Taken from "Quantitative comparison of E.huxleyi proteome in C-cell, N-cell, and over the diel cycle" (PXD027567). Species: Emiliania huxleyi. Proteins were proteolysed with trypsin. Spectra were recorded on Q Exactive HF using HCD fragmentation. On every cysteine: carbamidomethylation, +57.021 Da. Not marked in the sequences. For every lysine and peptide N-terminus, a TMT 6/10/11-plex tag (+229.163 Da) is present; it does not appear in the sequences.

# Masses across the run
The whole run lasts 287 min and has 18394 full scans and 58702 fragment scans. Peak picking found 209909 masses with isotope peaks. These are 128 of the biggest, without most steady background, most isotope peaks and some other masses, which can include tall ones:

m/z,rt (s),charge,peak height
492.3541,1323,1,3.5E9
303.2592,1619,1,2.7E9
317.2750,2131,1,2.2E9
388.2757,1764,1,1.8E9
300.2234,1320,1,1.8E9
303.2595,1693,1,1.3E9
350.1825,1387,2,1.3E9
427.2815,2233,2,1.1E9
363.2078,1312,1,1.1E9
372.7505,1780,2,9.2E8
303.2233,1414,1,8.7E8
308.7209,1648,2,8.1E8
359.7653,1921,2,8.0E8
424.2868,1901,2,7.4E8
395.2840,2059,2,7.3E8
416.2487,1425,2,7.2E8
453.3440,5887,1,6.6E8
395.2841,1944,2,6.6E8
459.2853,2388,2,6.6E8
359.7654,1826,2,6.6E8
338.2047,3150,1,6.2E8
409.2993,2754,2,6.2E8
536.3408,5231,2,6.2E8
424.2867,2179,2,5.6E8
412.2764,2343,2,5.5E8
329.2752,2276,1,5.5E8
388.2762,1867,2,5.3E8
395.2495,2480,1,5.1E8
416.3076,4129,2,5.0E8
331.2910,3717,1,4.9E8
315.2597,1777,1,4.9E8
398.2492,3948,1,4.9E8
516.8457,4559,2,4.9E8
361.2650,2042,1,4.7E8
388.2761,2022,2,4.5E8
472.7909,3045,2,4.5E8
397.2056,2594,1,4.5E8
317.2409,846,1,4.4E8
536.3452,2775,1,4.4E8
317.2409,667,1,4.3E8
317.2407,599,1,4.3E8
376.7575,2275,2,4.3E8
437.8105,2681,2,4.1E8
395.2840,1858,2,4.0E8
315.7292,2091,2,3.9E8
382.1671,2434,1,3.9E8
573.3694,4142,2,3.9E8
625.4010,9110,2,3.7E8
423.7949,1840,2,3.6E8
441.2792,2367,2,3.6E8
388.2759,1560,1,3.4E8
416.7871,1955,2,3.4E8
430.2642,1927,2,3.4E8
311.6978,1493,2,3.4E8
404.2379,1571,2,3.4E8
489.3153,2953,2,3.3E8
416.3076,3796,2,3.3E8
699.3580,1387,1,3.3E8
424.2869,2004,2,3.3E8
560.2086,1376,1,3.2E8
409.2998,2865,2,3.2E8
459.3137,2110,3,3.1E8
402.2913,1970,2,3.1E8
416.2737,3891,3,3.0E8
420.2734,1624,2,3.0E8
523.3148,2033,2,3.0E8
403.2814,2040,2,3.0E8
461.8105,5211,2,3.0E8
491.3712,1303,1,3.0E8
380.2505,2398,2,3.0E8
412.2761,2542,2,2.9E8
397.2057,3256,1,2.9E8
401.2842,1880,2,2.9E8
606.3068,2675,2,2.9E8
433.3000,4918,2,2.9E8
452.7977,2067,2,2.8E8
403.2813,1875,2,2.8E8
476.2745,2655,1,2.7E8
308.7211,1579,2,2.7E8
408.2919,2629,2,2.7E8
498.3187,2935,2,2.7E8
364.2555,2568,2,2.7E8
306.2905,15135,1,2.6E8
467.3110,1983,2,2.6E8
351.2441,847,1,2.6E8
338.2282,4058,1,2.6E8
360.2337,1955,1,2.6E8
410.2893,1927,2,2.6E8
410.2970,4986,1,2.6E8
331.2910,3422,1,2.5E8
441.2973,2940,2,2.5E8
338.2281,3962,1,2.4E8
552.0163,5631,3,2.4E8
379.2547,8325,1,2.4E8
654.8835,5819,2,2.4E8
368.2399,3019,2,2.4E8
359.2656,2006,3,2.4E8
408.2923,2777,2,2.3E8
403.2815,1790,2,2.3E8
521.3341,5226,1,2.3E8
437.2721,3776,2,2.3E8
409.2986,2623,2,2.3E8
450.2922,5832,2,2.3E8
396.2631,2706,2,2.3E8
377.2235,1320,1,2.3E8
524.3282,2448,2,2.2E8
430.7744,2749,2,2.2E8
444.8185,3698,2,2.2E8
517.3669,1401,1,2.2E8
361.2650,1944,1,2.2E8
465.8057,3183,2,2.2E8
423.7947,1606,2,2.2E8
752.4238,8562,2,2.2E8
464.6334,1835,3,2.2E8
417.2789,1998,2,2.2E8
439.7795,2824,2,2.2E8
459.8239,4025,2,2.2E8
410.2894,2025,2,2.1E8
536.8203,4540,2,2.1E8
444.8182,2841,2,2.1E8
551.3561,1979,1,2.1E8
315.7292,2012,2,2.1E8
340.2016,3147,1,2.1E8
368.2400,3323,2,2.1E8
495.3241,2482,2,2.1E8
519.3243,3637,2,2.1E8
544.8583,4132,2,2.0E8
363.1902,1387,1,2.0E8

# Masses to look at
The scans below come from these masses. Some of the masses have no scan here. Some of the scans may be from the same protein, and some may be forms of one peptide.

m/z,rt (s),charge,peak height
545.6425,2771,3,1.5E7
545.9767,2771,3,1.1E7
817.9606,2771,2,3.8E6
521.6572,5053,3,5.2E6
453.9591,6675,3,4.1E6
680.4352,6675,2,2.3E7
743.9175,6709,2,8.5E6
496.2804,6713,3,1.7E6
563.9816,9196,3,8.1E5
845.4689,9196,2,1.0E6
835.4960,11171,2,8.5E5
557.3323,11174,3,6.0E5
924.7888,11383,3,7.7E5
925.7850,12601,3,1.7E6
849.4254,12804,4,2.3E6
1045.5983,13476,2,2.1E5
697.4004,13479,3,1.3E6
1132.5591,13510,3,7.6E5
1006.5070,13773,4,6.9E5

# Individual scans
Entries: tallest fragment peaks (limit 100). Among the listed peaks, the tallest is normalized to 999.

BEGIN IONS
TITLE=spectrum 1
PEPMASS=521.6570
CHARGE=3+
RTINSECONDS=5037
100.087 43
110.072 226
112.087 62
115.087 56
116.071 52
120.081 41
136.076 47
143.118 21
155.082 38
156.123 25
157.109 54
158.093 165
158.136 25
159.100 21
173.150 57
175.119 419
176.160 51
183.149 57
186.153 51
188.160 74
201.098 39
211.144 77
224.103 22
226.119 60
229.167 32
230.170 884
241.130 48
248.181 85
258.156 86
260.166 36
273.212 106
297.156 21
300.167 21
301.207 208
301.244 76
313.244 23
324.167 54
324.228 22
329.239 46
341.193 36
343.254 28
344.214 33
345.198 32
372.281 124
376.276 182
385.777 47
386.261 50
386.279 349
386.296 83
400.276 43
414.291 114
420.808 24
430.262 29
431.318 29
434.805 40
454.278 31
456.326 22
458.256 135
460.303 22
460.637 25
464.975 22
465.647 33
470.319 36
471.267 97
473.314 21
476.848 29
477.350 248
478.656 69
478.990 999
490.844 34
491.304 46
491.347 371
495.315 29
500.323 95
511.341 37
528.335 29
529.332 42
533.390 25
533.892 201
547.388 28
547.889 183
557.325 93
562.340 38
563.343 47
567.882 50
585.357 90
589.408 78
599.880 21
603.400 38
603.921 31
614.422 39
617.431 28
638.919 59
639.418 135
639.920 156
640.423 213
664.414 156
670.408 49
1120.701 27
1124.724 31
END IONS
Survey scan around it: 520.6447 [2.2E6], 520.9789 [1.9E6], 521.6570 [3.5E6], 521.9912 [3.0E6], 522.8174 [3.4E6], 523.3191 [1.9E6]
Identified fragments: y1 175.119; b1 301.207; b2 414.291; b3²⁺ 386.279; b4²⁺ 434.805; b5²⁺ 491.347; b6²⁺ 547.889; y1-H2O 157.109; y1-NH3 158.093; y2-CH4SO 258.156; a1 273.212; a2 386.296; prec-CH4SO³⁺ 500.323; internal PLI 324.228; internal PLIM[+15.9949] 471.267; immonium R-NH3 112.087; whole tag 230.170
Likeliest peptide: AIKPLIM[+15.9949]M[+15.9949]R (70%)
Protein: RNA helicase (EMIHUDRAFT_413872, R1C896), if the peptide is right

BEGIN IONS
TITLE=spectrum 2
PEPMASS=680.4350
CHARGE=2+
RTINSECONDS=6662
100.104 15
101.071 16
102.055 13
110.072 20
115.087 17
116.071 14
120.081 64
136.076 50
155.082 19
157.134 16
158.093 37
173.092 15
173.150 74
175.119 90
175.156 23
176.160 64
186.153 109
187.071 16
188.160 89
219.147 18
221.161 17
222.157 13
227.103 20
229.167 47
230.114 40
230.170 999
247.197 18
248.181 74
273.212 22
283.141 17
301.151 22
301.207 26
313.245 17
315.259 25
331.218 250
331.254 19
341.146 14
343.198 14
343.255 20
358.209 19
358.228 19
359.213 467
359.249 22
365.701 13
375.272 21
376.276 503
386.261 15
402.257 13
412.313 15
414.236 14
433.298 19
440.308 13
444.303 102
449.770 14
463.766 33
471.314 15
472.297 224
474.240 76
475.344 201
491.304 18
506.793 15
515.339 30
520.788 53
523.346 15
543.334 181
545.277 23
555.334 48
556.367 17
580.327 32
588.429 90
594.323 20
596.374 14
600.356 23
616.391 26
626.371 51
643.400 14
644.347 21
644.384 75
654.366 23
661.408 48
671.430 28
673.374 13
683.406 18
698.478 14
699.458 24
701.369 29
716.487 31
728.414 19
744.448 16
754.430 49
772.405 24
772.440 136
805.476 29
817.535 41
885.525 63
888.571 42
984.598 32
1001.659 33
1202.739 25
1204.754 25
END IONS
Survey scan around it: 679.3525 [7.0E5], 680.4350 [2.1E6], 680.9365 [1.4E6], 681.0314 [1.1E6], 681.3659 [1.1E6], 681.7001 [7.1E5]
Identified fragments: y1 376.276; y2 475.344; y3 588.429; y4 716.487; y5 817.535; y6 888.571; y7 1001.659; b1 359.213; b2 472.297; b3 543.334; b4 644.384; b5 772.440; b6 885.525; b7 984.598; y1-NH3 359.249; y4-H2O 698.478; y4-NH3 699.458; b4-H2O 626.371; b5-H2O 754.430; a1 331.218; a2 444.303; a3 515.339; a4 616.391; a5 744.448; prec-H2O²⁺ 671.430; internal AT-H2O 155.082; internal AT 173.092; internal TQ 230.114; internal ATQ-H2O 283.141; internal ATQ 301.151; internal TQI 343.198; internal LATQ 414.236; immonium Q 101.071; immonium E 102.055; whole tag 230.170
Likeliest peptide: ELATQIVK (99%)
Protein: RNA helicase (EMIHUDRAFT_413872, R1C896)

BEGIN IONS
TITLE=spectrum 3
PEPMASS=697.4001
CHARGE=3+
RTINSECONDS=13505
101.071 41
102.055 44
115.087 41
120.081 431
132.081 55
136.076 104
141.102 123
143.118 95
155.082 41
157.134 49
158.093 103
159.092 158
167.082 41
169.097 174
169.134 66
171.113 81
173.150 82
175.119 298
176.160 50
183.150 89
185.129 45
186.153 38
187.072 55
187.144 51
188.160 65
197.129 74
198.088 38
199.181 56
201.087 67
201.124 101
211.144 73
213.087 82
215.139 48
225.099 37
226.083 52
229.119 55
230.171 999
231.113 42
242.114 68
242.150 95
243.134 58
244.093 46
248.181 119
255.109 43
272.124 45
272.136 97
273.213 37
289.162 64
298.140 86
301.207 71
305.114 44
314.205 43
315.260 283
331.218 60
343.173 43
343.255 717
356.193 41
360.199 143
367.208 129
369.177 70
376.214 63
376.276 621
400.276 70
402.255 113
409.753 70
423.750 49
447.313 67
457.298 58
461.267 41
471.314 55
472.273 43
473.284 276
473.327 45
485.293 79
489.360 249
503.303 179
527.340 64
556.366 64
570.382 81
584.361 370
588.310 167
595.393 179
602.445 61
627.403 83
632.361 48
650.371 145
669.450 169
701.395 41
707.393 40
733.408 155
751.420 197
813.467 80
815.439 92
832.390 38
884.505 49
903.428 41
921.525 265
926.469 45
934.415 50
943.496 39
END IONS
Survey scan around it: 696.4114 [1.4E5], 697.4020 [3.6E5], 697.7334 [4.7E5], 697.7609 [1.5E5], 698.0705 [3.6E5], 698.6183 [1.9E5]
Identified fragments: y1 175.119; y2 289.162; y3 360.199; y4 473.284; y5 588.310; y6 701.395; y7 815.439; y8 943.496; b1 331.218; b2 402.255; b3 503.303; b4 650.371; b5 751.420; b7 921.525; y1-NH3 158.093; y2-NH3 272.136; y3-NH3 343.173; y8-NH3 926.469; b3-H2O 485.293; b4-H2O 632.361; b5-H2O 733.408; internal LQN 356.193; immonium Q 101.071; immonium F 120.081; whole tag 230.171
Likeliest peptide: TATFTIGLLQNIDIANR (99%)
Protein: RNA helicase (EMIHUDRAFT_413872, R1C896)

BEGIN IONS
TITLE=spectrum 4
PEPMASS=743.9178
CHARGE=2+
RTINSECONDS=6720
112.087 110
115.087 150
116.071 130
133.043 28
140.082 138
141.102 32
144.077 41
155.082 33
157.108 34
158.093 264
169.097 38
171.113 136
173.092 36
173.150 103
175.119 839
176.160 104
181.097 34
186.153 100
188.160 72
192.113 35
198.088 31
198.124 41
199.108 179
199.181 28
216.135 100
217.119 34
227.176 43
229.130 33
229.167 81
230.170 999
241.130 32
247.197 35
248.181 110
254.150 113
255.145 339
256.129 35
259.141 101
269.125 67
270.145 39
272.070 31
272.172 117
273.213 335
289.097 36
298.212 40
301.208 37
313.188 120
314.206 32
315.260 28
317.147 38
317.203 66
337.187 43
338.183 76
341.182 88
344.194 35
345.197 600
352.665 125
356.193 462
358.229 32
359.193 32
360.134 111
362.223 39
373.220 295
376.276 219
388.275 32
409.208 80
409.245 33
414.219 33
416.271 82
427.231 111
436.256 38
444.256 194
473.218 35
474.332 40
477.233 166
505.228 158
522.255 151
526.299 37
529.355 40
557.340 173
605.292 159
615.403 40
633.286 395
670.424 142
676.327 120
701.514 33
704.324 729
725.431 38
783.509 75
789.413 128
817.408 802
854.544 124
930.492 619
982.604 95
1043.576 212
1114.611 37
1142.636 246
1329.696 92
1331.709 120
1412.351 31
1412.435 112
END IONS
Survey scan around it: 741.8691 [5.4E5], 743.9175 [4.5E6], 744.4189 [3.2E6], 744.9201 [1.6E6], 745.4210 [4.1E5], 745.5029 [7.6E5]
Identified fragments: y1 175.119; y3 373.220; y4 444.256; y5 557.340; y6 670.424; y7 783.509; y8 854.544; y9 982.604; y10 1142.636; b1 345.197; b2 505.228; b3 633.286; b4 704.324; b5 817.408; b6 930.492; b7 1043.576; b8 1114.611; y1-H2O 157.108; y1-NH3 158.093; y2-NH3 259.141; y3-NH3 356.193; y4-NH3 427.231; a1 317.203; a2 477.233; a3 605.292; a4 676.327; a5 789.413; internal AP-CO 141.102; internal AP 169.097; internal PT-CO 171.113; internal PT-H2O 181.097; internal PT 199.108; internal LI-CO 199.181; internal LI 227.176; internal APT 270.145; internal CQ 289.097; internal ALI 298.212; internal QAL 313.188; internal CQA 360.134; internal CQAL 473.218; immonium R-NH3 112.087; immonium C(cam) 133.043; whole tag 230.170
Likeliest peptide: DCQALILAPTR (99%)
Protein: RNA helicase (EMIHUDRAFT_413872, R1C896)

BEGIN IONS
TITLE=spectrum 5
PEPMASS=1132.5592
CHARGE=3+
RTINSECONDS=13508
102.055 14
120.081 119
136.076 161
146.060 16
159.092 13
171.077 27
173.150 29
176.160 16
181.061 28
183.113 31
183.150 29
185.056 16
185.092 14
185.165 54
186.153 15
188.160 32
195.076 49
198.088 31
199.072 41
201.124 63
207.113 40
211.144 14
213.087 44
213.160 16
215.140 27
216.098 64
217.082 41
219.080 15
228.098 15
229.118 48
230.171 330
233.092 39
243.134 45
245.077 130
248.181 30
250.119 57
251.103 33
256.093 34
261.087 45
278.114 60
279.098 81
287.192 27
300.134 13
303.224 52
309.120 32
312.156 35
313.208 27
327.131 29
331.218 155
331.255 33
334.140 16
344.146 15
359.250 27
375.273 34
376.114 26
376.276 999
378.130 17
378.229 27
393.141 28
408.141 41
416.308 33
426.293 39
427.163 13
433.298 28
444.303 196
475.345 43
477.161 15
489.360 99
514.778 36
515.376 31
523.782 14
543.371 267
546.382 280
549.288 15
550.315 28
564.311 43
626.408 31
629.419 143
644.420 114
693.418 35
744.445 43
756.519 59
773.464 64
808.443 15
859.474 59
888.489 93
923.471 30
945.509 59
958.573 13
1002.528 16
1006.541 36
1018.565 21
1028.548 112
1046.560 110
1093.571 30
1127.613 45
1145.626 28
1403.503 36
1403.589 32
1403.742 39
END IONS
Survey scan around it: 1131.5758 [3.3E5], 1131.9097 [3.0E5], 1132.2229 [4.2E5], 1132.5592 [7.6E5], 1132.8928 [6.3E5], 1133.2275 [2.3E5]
Identified fragments: y1 376.276; y2 489.360; y3 546.382; y4 693.418; y5 808.443; y6 923.471; b1 331.218; b2 444.303; b3 543.371; b4 644.420; b5 773.464; b6 888.489; b7 945.509; b8 1046.560; b9 1145.626; y1-NH3 359.250; y4-CH4SO 629.419; y5-CH4SO 744.445; y6-CH4SO 859.474; y7-CH4SO 1006.541; y8-CH4SO 1093.571; b2-H2O 426.293; b4-H2O 626.408; b8-H2O 1028.548; b9-H2O 1127.613; a1 303.224; a2 416.308; a3 515.376; a8 1018.565; internal VT-H2O 183.113; internal IV-CO 185.165; internal TN-H2O 198.088; internal ES-H2O 199.072; internal VT 201.124; internal IV 213.160; internal IE-CO 215.140; internal TN 216.098; internal ES 217.082; internal VE 229.118; internal IE 243.134; internal ED 245.077; internal NY-CO 250.119; internal YD-CO 251.103; internal NY 278.114; internal YD 279.098; internal DEV 344.146; internal FDD 378.130; internal NYD 393.141; internal YDE 408.141; immonium E 102.055; immonium F 120.081; immonium Y 136.076; whole tag 230.171
Likeliest peptide: TIVTEDGTVETNYDEVIESFDDM[+15.9949]GLK picked at isotope +1 (99%)
Protein: RNA helicase (EMIHUDRAFT_413872, R1C896)

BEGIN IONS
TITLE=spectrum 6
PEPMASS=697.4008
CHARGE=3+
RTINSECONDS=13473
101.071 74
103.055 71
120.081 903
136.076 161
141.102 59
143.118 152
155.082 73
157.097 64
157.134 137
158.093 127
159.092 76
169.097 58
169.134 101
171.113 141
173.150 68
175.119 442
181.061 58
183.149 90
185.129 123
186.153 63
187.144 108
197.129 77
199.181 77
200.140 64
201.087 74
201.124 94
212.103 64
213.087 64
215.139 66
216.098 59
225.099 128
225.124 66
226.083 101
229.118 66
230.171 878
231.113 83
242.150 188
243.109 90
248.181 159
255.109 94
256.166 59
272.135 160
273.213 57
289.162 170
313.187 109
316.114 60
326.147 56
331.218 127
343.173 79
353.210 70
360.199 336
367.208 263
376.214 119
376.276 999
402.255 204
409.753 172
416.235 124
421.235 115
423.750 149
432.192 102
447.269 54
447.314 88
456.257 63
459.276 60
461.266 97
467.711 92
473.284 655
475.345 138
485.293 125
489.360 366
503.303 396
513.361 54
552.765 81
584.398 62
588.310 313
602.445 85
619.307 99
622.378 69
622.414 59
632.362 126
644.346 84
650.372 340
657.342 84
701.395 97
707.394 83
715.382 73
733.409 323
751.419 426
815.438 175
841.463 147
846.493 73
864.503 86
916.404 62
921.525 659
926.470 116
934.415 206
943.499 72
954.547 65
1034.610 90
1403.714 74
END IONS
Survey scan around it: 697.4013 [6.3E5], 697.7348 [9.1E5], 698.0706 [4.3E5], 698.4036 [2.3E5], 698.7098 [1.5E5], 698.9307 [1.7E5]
The same precursor as scan 3. Recurring here: scan 3's y1, y2, y3, y4, y5, y6, y7 and y8.
Identified fragments: y1 175.119; y2 289.162; y3 360.199; y4 473.284; y5 588.310; y6 701.395; y7 815.438; y8 943.499; b1 331.218; b2 402.255; b3 503.303; b4 650.372; b5 751.419; b6 864.503; b7 921.525; b8 1034.610; y1-NH3 158.093; y2-NH3 272.135; y3-NH3 343.173; y4-NH3 456.257; y8-NH3 926.470; b3-H2O 485.293; b4-H2O 632.362; b5-H2O 733.409; b6-H2O 846.493; a4 622.378; internal IG-CO 143.118; internal IA-CO 157.134; internal IG 171.113; internal IA 185.129; internal TI-CO 187.144; internal TI-H2O 197.129; internal ID-CO 201.124; internal TI 215.139; internal ID 229.118; internal LQ 242.150; internal QN 243.109; immonium Q 101.071; immonium F 120.081; whole tag 230.171
Likeliest peptide: TATFTIGLLQNIDIANR (99%)
Protein: RNA helicase (EMIHUDRAFT_413872, R1C896)

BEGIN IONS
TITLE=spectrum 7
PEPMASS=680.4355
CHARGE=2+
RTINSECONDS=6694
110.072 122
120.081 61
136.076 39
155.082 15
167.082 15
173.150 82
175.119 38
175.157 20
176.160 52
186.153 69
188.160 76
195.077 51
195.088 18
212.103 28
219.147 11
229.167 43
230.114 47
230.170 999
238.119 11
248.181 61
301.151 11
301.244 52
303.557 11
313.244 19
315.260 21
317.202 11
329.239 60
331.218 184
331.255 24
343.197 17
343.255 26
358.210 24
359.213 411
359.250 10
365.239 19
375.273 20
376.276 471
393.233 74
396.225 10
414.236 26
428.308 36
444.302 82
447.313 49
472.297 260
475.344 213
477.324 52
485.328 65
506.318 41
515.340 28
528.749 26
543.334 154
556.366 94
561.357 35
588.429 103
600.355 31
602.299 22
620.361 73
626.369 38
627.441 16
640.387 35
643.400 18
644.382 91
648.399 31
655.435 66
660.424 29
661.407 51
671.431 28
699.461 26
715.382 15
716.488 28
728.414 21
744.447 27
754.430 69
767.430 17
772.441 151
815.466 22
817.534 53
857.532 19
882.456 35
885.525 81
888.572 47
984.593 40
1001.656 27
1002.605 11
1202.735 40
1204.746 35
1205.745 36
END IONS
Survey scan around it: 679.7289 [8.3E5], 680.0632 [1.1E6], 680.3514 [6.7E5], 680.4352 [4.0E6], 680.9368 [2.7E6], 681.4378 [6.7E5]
The same precursor as scan 2. Recurring here: scan 2's b7, y1, y2, y3, y4, y5, y6 and y7.
Identified fragments: y1 376.276; y2 475.344; y3 588.429; y4 716.488; y5 817.534; y6 888.572; y7 1001.656; b1 359.213; b2 472.297; b3 543.334; b4 644.382; b5 772.441; b6 885.525; b7 984.593; y1-NH3 359.250; y4-NH3 699.461; b4-H2O 626.369; b5-H2O 754.430; a1 331.218; a2 444.302; a3 515.340; a5 744.447; a6 857.532; prec-H2O²⁺ 671.431; internal TQ-H2O 212.103; internal TQ 230.114; internal ATQ 301.151; internal TQI 343.197; internal LATQ 414.236; whole tag 230.170
Likeliest peptide: ELATQIVK (99%)
Protein: RNA helicase (EMIHUDRAFT_413872, R1C896)

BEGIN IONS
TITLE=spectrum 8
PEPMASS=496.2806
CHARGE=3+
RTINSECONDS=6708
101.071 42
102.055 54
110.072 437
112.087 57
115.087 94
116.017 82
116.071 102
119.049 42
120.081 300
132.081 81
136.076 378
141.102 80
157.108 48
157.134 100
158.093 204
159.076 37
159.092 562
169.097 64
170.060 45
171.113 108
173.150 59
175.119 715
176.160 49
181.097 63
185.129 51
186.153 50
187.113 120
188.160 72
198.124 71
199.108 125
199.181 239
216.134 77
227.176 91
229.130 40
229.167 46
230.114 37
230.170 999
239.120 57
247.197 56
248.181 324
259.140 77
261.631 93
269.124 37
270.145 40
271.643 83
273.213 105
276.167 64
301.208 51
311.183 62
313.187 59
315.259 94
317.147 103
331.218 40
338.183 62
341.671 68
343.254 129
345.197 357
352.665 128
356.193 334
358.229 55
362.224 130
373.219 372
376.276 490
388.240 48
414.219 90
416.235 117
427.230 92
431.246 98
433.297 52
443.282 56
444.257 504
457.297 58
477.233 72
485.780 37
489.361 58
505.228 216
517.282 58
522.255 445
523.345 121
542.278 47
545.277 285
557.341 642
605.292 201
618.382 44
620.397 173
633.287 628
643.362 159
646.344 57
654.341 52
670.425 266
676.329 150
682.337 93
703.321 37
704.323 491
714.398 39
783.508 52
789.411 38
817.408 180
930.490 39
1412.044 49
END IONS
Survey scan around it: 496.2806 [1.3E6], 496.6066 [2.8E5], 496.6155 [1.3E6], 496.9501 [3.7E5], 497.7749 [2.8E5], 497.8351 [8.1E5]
The same neutral mass as scan 4, in a different charge state and at about the same time. Recurring here: scan 4's b5, b6, y1, y3, y4, y5, y6 and y7.
Identified fragments: y1 175.119; y2 276.167; y3 373.219; y3²⁺ 187.113; y4 444.257; y5 557.341; y6 670.425; y7 783.508; b1 345.197; b2 505.228; b3 633.287; b4 704.323; b5 817.408; b6 930.490; y1-H2O 157.108; y1-NH3 158.093; y2-NH3 259.140; y3-NH3 356.193; y4-NH3 427.230; a2 477.233; a3 605.292; a4 676.329; a5 789.411; internal APT 270.145; internal QAL 313.187; immonium Q 101.071; immonium R-NH3 112.087; whole tag 230.170
Likeliest peptide: DCQALILAPTR (99%)
Protein: RNA helicase (EMIHUDRAFT_413872, R1C896)

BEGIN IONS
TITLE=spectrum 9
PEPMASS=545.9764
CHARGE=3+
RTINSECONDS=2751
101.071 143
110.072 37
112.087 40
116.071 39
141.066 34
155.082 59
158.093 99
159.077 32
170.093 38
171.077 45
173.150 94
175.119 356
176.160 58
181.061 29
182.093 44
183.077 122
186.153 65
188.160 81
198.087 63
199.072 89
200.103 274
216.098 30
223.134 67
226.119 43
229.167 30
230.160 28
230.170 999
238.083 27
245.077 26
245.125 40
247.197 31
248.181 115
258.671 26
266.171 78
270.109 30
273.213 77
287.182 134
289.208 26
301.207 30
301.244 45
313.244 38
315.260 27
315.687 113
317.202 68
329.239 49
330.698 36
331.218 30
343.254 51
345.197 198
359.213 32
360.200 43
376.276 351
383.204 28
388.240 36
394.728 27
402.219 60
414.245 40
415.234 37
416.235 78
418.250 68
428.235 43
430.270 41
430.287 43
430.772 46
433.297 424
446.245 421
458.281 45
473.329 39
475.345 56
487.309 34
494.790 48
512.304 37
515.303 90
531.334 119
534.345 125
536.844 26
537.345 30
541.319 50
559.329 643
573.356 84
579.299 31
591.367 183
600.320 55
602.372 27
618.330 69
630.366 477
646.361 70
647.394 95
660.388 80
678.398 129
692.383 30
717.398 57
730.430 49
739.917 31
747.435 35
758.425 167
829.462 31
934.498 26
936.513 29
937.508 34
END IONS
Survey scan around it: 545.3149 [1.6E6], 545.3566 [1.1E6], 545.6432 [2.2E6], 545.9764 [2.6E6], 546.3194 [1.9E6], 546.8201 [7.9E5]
Identified fragments: y1 376.276; y2 433.297; y3 534.345; y4 591.367; y5 678.398; b1 345.197; b2 446.245; b3 559.329; b4 630.366; b5 758.425; b6 829.462; y3-H2O²⁺ 258.671; y4-H2O 573.356; y4-H2O²⁺ 287.182; y5-H2O 660.388; y5-H2O²⁺ 330.698; y6-H2O²⁺ 394.728; b2-H2O 428.235; b3-H2O 541.319; a1 317.202; a2 418.250; a3 531.334; a4 602.372; a5 730.430; internal GT-H2O 141.066; internal GT 159.077; internal QS-H2O 198.087; internal AQ 200.103; internal QS 216.098; immonium Q 101.071; whole tag 230.170
Likeliest peptide: DTIAQAQSGTGK picked at isotope +1 (99%)
Protein: RNA helicase (EMIHUDRAFT_413872, R1C896)

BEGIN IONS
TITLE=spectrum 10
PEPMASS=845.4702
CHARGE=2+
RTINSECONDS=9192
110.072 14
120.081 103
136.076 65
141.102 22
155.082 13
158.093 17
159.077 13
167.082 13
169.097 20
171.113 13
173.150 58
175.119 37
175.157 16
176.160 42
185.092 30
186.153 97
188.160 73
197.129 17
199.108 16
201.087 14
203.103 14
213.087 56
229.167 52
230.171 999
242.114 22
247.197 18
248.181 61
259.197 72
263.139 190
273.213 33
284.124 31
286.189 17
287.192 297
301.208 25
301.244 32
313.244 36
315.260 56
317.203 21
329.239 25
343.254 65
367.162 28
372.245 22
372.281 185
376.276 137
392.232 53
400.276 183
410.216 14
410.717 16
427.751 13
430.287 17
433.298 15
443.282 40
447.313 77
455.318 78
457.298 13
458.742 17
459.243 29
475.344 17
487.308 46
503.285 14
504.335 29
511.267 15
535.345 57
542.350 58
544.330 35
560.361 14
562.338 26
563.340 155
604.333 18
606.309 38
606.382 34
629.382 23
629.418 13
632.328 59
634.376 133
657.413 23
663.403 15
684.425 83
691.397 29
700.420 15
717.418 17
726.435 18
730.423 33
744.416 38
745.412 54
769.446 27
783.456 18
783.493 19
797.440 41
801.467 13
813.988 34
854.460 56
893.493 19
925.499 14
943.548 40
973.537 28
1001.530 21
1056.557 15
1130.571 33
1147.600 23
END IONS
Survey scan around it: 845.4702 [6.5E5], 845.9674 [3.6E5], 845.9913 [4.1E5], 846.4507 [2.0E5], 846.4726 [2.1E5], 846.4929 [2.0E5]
Identified fragments: y2 203.103; y3 560.361; y6 893.493; y7 1056.557; b1 287.192; b2 400.276; b3 563.340; b4 634.376; b5 797.440; b6 854.460; b7 1001.530; b8 1130.571; b9²⁺ 744.416; y2-H2O 185.092; y3-H2O 542.350; a1 259.197; a2 372.281; a3 535.345; a4 606.382; a5 769.446; a7 973.537; internal GFEK 691.397; immonium F 120.081; immonium Y 136.076; whole tag 230.171
Likeliest peptide: GIYAYGFEKPS (99%)
Protein: RNA helicase (EMIHUDRAFT_413872, R1C896)

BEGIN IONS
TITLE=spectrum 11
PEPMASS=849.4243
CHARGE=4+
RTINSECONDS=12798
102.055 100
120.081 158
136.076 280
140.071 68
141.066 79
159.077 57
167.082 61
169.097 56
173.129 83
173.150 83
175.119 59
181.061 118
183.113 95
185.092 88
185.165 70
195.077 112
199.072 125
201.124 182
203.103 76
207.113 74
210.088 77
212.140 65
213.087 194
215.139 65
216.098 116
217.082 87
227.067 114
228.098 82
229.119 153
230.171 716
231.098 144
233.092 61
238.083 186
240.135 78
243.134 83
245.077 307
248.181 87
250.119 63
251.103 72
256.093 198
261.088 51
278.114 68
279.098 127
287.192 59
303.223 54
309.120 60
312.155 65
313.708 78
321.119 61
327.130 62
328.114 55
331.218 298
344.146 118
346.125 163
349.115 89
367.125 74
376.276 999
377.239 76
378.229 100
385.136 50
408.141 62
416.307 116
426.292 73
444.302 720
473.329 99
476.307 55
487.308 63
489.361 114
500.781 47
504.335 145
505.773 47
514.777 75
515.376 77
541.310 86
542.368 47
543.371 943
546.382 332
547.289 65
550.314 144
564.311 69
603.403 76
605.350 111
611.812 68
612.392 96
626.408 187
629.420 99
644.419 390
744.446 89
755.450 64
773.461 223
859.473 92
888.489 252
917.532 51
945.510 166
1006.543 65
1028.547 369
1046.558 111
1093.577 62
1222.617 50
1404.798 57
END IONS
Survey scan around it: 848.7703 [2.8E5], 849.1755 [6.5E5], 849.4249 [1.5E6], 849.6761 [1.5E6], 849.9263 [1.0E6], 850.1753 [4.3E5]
Identified fragments: y1 376.276; y2 489.361; y3 546.382; b1 331.218; b2 444.302; b3 543.371; b4 644.419; b5 773.461; b6 888.489; b7 945.510; b8 1046.558; y4-CH4SO 629.420; y5-CH4SO 744.446; y6-CH4SO 859.473; y7-CH4SO 1006.543; y8-CH4SO 1093.577; y9-CH4SO 1222.617; b2-H2O 426.292; b4-H2O 626.408; b5-H2O 755.450; b8-H2O 1028.547; a1 303.223; a2 416.307; a3 515.376; internal GT-H2O 141.066; internal GT 159.077; internal VT-CO 173.129; internal VT-H2O 183.113; internal ES-H2O 199.072; internal VT 201.124; internal TE-CO 203.103; internal TE-H2O 213.087; internal IE-CO 215.139; internal TN 216.098; internal ES 217.082; internal ED-H2O 227.067; internal VE 229.119; internal TE 231.098; internal IE 243.134; internal ED 245.077; internal NY-CO 250.119; internal YD-CO 251.103; internal NY 278.114; internal YD 279.098; internal TED-H2O 328.114; internal DEV 344.146; internal TED 346.125; internal YDE 408.141; immonium E 102.055; immonium F 120.081; immonium Y 136.076; whole tag 230.171
Likeliest peptide: TIVTEDGTVETNYDEVIESFDDM[+15.9949]GLK (90%)
Protein: RNA helicase (EMIHUDRAFT_413872, R1C896)

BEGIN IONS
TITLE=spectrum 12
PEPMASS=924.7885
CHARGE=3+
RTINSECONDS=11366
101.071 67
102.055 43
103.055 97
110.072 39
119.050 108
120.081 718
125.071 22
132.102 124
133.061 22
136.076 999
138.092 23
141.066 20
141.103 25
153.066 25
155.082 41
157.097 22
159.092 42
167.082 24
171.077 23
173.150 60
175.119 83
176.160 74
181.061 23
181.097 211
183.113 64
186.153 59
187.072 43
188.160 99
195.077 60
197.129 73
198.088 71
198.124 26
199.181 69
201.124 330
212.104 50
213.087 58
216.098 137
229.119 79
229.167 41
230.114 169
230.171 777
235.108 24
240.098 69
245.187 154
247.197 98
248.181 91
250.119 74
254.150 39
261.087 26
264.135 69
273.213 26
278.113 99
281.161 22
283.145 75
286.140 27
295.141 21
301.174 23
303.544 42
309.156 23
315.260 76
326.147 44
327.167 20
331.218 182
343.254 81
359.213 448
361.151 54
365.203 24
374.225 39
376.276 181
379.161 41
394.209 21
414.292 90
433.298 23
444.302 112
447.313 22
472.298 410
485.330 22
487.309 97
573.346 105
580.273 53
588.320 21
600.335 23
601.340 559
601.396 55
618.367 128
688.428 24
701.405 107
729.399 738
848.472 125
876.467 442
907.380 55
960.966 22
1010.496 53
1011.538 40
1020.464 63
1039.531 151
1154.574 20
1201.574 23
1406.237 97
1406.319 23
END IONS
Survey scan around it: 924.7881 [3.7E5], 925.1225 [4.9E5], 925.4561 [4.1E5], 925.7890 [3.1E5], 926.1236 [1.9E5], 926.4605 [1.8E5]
Identified fragments: y1 132.102; y2 245.187; b1 359.213; b2 472.298; b3 601.340; b4 729.399; b5 876.467; b6 1039.531; a1 331.218; a2 444.302; a3 573.346; a4 701.405; a5 848.472; a6 1011.538; internal AD 187.072; internal NT-H2O 198.088; internal DL-CO 201.124; internal TQ-H2O 212.104; internal NT 216.098; internal DL 229.119; internal TQ 230.114; internal YN-CO 250.119; internal YN 278.113; internal VAD 286.140; internal YNT-H2O 361.151; internal YNT 379.161; immonium Q 101.071; immonium E 102.055; immonium F 120.081; immonium Y 136.076; whole tag 230.171
Likeliest peptide: EIEQFYNTQIEEM[+15.9949]PMNVADLI (60%) or EIEQFYNTQIEEMPM[+15.9949]NVADLI (30%)
Protein: a variant or close relative of RNA helicase (EMIHUDRAFT_413872, R1C896)

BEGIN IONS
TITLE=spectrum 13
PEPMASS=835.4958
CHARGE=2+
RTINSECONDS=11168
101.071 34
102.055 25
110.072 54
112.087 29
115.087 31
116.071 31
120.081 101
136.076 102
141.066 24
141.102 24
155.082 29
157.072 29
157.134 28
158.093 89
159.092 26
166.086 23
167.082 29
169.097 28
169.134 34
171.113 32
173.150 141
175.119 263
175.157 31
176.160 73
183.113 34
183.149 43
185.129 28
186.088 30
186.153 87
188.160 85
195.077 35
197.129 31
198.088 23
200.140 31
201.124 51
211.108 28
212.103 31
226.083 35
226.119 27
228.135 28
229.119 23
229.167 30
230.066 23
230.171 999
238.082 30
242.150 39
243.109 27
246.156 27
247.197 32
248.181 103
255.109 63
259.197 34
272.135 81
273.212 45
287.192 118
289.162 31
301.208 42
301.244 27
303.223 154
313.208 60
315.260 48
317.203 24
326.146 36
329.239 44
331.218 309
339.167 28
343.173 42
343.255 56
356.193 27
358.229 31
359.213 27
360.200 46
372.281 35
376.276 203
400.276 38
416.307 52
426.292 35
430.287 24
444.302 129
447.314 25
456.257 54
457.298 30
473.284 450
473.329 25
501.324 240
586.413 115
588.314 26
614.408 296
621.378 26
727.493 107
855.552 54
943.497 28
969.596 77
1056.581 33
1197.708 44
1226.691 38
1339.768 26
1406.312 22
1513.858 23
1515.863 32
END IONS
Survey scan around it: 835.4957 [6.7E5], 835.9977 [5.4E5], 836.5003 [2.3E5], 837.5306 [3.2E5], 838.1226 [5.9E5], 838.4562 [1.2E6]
Relative to scan 3, the neutral mass is about 420.20 Da lighter. Shared peaks include scan 3's b1, y1, y2, y3, y4, y5 and y8. Shifted by that mass: scan 3's b7 to 501.324 (b3 here).
Identified fragments: y1 175.119; y2 289.162; y3 360.200; y4 473.284; y5 588.314; y8 943.497; y9 1056.581; y11 1226.691; y12 1339.768; b1 331.218; b2 444.302; b3 501.324; b4 614.408; b5 727.493; b6 855.552; b7 969.596; b9 1197.708; y1-NH3 158.093; y2-NH3 272.135; y3-NH3 343.173; y4-NH3 456.257; b2-H2O 426.292; a1 303.223; a2 416.307; a3 473.329; a4 586.413; internal LQN 356.193; immonium Q 101.071; immonium R-NH3 112.087; whole tag 230.171
Likeliest peptide: TIGLLQNIDIANR (99%)
Protein: RNA helicase (EMIHUDRAFT_413872, R1C896)

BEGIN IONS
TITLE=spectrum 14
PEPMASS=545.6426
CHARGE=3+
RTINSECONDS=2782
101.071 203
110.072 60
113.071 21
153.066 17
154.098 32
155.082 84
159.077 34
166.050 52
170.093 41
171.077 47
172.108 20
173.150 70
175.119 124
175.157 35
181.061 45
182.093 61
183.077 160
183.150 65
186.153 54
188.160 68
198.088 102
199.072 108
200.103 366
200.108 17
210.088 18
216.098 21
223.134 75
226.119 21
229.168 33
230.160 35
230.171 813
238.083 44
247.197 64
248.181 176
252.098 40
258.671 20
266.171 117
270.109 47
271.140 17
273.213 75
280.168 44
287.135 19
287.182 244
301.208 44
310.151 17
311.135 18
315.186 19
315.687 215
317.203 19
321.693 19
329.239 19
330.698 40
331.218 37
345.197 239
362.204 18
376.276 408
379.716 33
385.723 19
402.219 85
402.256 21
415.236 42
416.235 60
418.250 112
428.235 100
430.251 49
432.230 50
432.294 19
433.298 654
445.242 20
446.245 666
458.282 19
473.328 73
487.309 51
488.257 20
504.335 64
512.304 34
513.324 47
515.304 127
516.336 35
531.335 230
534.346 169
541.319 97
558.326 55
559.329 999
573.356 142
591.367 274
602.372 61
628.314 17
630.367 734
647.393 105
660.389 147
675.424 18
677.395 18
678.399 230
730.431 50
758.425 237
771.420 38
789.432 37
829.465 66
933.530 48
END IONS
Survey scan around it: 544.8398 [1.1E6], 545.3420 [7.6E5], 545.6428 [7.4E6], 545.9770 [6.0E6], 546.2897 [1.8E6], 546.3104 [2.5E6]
Identified fragments: y1 376.276; y2 433.298; y3 534.346; y4 591.367; y5 678.399; b1 345.197; b2 446.245; b3 559.329; b4 630.367; b5 758.425; b6 829.465; y3-H2O 516.336; y3-H2O²⁺ 258.671; y4-H2O 573.356; y4-H2O²⁺ 287.182; y5-H2O 660.389; y5-H2O²⁺ 330.698; y6-NH3 789.432; b2-H2O 428.235; b3-H2O 541.319; a1 317.203; a2 418.250; a3 531.335; a4 602.372; a5 730.431; internal GT 159.077; internal AQ-CO 172.108; internal QS-H2O 198.088; internal AQ 200.103; internal QS 216.098; internal AQA 271.140; internal AQS 287.135; immonium Q 101.071; whole tag 230.171
Likeliest peptide: DTIAQAQSGTGK (99%)
Protein: RNA helicase (EMIHUDRAFT_413872, R1C896)

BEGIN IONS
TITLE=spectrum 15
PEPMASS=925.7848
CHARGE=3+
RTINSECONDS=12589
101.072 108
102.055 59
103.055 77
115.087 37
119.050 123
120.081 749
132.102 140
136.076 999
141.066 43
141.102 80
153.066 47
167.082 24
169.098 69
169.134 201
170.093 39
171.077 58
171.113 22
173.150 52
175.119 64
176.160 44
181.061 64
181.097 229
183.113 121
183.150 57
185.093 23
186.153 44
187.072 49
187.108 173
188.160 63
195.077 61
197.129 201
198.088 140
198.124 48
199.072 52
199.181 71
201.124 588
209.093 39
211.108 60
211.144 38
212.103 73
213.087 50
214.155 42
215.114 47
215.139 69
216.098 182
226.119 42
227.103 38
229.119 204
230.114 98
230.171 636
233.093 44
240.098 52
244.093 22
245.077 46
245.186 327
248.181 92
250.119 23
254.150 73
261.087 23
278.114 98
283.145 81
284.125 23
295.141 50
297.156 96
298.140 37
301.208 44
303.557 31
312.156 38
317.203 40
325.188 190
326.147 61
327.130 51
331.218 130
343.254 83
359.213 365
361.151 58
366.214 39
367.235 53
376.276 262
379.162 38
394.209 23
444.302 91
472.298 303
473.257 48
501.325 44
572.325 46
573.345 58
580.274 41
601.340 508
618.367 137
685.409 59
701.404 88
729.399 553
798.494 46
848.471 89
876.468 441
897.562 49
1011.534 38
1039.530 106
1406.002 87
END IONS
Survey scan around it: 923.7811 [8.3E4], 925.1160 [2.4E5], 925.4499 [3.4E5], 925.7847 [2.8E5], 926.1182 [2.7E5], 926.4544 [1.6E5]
Identified fragments: y1 132.102; y2 245.186; b1 359.213; b2 472.298; b3 601.340; b4 729.399; b5 876.468; b6 1039.530; a1 331.218; a2 444.302; a3 573.345; a4 701.404; a5 848.471; a6 1011.534; internal YNT-H2O 361.151; internal YNT 379.162; immonium Q 101.072; immonium E 102.055; immonium F 120.081; immonium Y 136.076; whole tag 230.171
Likeliest peptide: EIEQFYNTQIEEM[+15.9949]PMNVADLI picked at isotope +3 (35%) or EIEQFYNTQIEEMPM[+15.9949]NVADLI picked at isotope +3 (20%) or EIEQFYNTQIEEM[+15.9949]PMN[+0.9840]VADLI picked at isotope +2 (5%)
Protein: a variant or close relative of RNA helicase (EMIHUDRAFT_413872, R1C896), if the peptide is right

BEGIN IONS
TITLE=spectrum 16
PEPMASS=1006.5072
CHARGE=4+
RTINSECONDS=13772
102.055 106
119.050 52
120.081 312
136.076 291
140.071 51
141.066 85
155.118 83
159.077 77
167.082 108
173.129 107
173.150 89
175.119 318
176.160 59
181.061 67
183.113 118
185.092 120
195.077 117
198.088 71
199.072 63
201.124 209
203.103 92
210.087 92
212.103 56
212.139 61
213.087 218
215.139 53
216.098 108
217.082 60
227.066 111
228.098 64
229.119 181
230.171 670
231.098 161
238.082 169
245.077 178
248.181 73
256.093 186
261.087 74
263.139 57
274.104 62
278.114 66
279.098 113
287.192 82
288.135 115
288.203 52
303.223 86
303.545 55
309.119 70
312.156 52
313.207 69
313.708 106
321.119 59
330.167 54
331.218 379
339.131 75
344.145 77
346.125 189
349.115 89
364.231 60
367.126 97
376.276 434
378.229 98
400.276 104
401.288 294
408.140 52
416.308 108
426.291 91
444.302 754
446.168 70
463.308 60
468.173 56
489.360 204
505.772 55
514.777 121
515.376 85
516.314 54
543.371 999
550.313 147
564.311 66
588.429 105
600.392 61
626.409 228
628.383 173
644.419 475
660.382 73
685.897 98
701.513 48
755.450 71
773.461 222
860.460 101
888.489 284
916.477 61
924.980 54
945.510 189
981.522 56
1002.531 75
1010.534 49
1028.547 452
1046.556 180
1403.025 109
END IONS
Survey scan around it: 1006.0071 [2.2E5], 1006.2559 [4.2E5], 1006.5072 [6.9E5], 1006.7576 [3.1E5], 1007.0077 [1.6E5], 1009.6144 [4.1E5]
Identified fragments: y1 175.119; y2 288.203; y3 401.288; y4 516.314; y9²⁺ 660.382; b1 331.218; b2 444.302; b3 543.371; b4 644.419; b5 773.461; b6 888.489; b7 945.510; b8 1046.556; y9-CH4SO²⁺ 628.383; b2-H2O 426.291; b4-H2O 626.409; b5-H2O 755.450; b8-H2O 1028.547; a1 303.223; a2 416.308; a3 515.376; internal GT-H2O 141.066; internal GT 159.077; internal VT-CO 173.129; internal VT-H2O 183.113; internal TN-H2O 198.088; internal ES-H2O 199.072; internal VT 201.124; internal TE-CO 203.103; internal TE-H2O 213.087; internal TN 216.098; internal ES 217.082; internal ED-H2O 227.066; internal VE 229.119; internal TE 231.098; internal ED 245.077; internal DGT-H2O 256.093; internal DGT 274.104; internal NY 278.114; internal YD 279.098; internal VTE-H2O 312.156; internal VTE 330.167; internal DEV 344.145; internal TED 346.125; internal YDE 408.140; internal LKE 600.392; immonium E 102.055; immonium F 120.081; immonium Y 136.076; whole tag 230.171
Likeliest peptide: TIVTEDGTVETNYDEVIESFDDM[+15.9949]GLKEDLLR picked at isotope +2 (90%)
Protein: RNA helicase (EMIHUDRAFT_413872, R1C896)

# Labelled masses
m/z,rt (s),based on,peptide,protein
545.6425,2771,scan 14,DTIAQAQSGTGK,RNA helicase (R1C896)
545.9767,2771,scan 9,DTIAQAQSGTGK picked at isotope +1,RNA helicase (R1C896)
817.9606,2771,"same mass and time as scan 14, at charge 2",DTIAQAQSGTGK,RNA helicase (R1C896)
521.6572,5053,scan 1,AIKPLIM[+15.9949]M[+15.9949]R (uncertain),"RNA helicase (R1C896), if the peptide is right"
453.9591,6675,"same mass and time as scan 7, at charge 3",ELATQIVK,RNA helicase (R1C896)
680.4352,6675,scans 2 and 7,ELATQIVK,RNA helicase (R1C896)
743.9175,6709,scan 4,DCQALILAPTR,RNA helicase (R1C896)
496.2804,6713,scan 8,DCQALILAPTR,RNA helicase (R1C896)
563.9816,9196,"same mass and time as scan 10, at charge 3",GIYAYGFEKPS,RNA helicase (R1C896)
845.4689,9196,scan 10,GIYAYGFEKPS,RNA helicase (R1C896)
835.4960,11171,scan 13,TIGLLQNIDIANR,RNA helicase (R1C896)
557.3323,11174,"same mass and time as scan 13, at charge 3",TIGLLQNIDIANR,RNA helicase (R1C896)
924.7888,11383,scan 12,EIEQFYNTQIEEM[+15.9949]PMNVADLI (site uncertain),a variant or close relative of RNA helicase (R1C896)
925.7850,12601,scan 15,EIEQFYNTQIEEM[+15.9949]PMNVADLI picked at isotope +3 (only a guess),"a variant or close relative of RNA helicase (R1C896), if the peptide is right"
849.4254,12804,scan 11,TIVTEDGTVETNYDEVIESFDDM[+15.9949]GLK,RNA helicase (R1C896)
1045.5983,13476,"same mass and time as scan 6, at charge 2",TATFTIGLLQNIDIANR,RNA helicase (R1C896)
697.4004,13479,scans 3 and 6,TATFTIGLLQNIDIANR,RNA helicase (R1C896)
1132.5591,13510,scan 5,TIVTEDGTVETNYDEVIESFDDM[+15.9949]GLK picked at isotope +1,RNA helicase (R1C896)
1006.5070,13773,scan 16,TIVTEDGTVETNYDEVIESFDDM[+15.9949]GLKEDLLR picked at isotope +2,RNA helicase (R1C896)

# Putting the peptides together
- Scans 2, 3, 4, 5, 6, 7, 8, 9, 10, 11, 12, 13, 14 and 16: 9 peptides of RNA helicase (EMIHUDRAFT_413872, R1C896) or of its close relatives. Scans 1 and 15 may belong here too.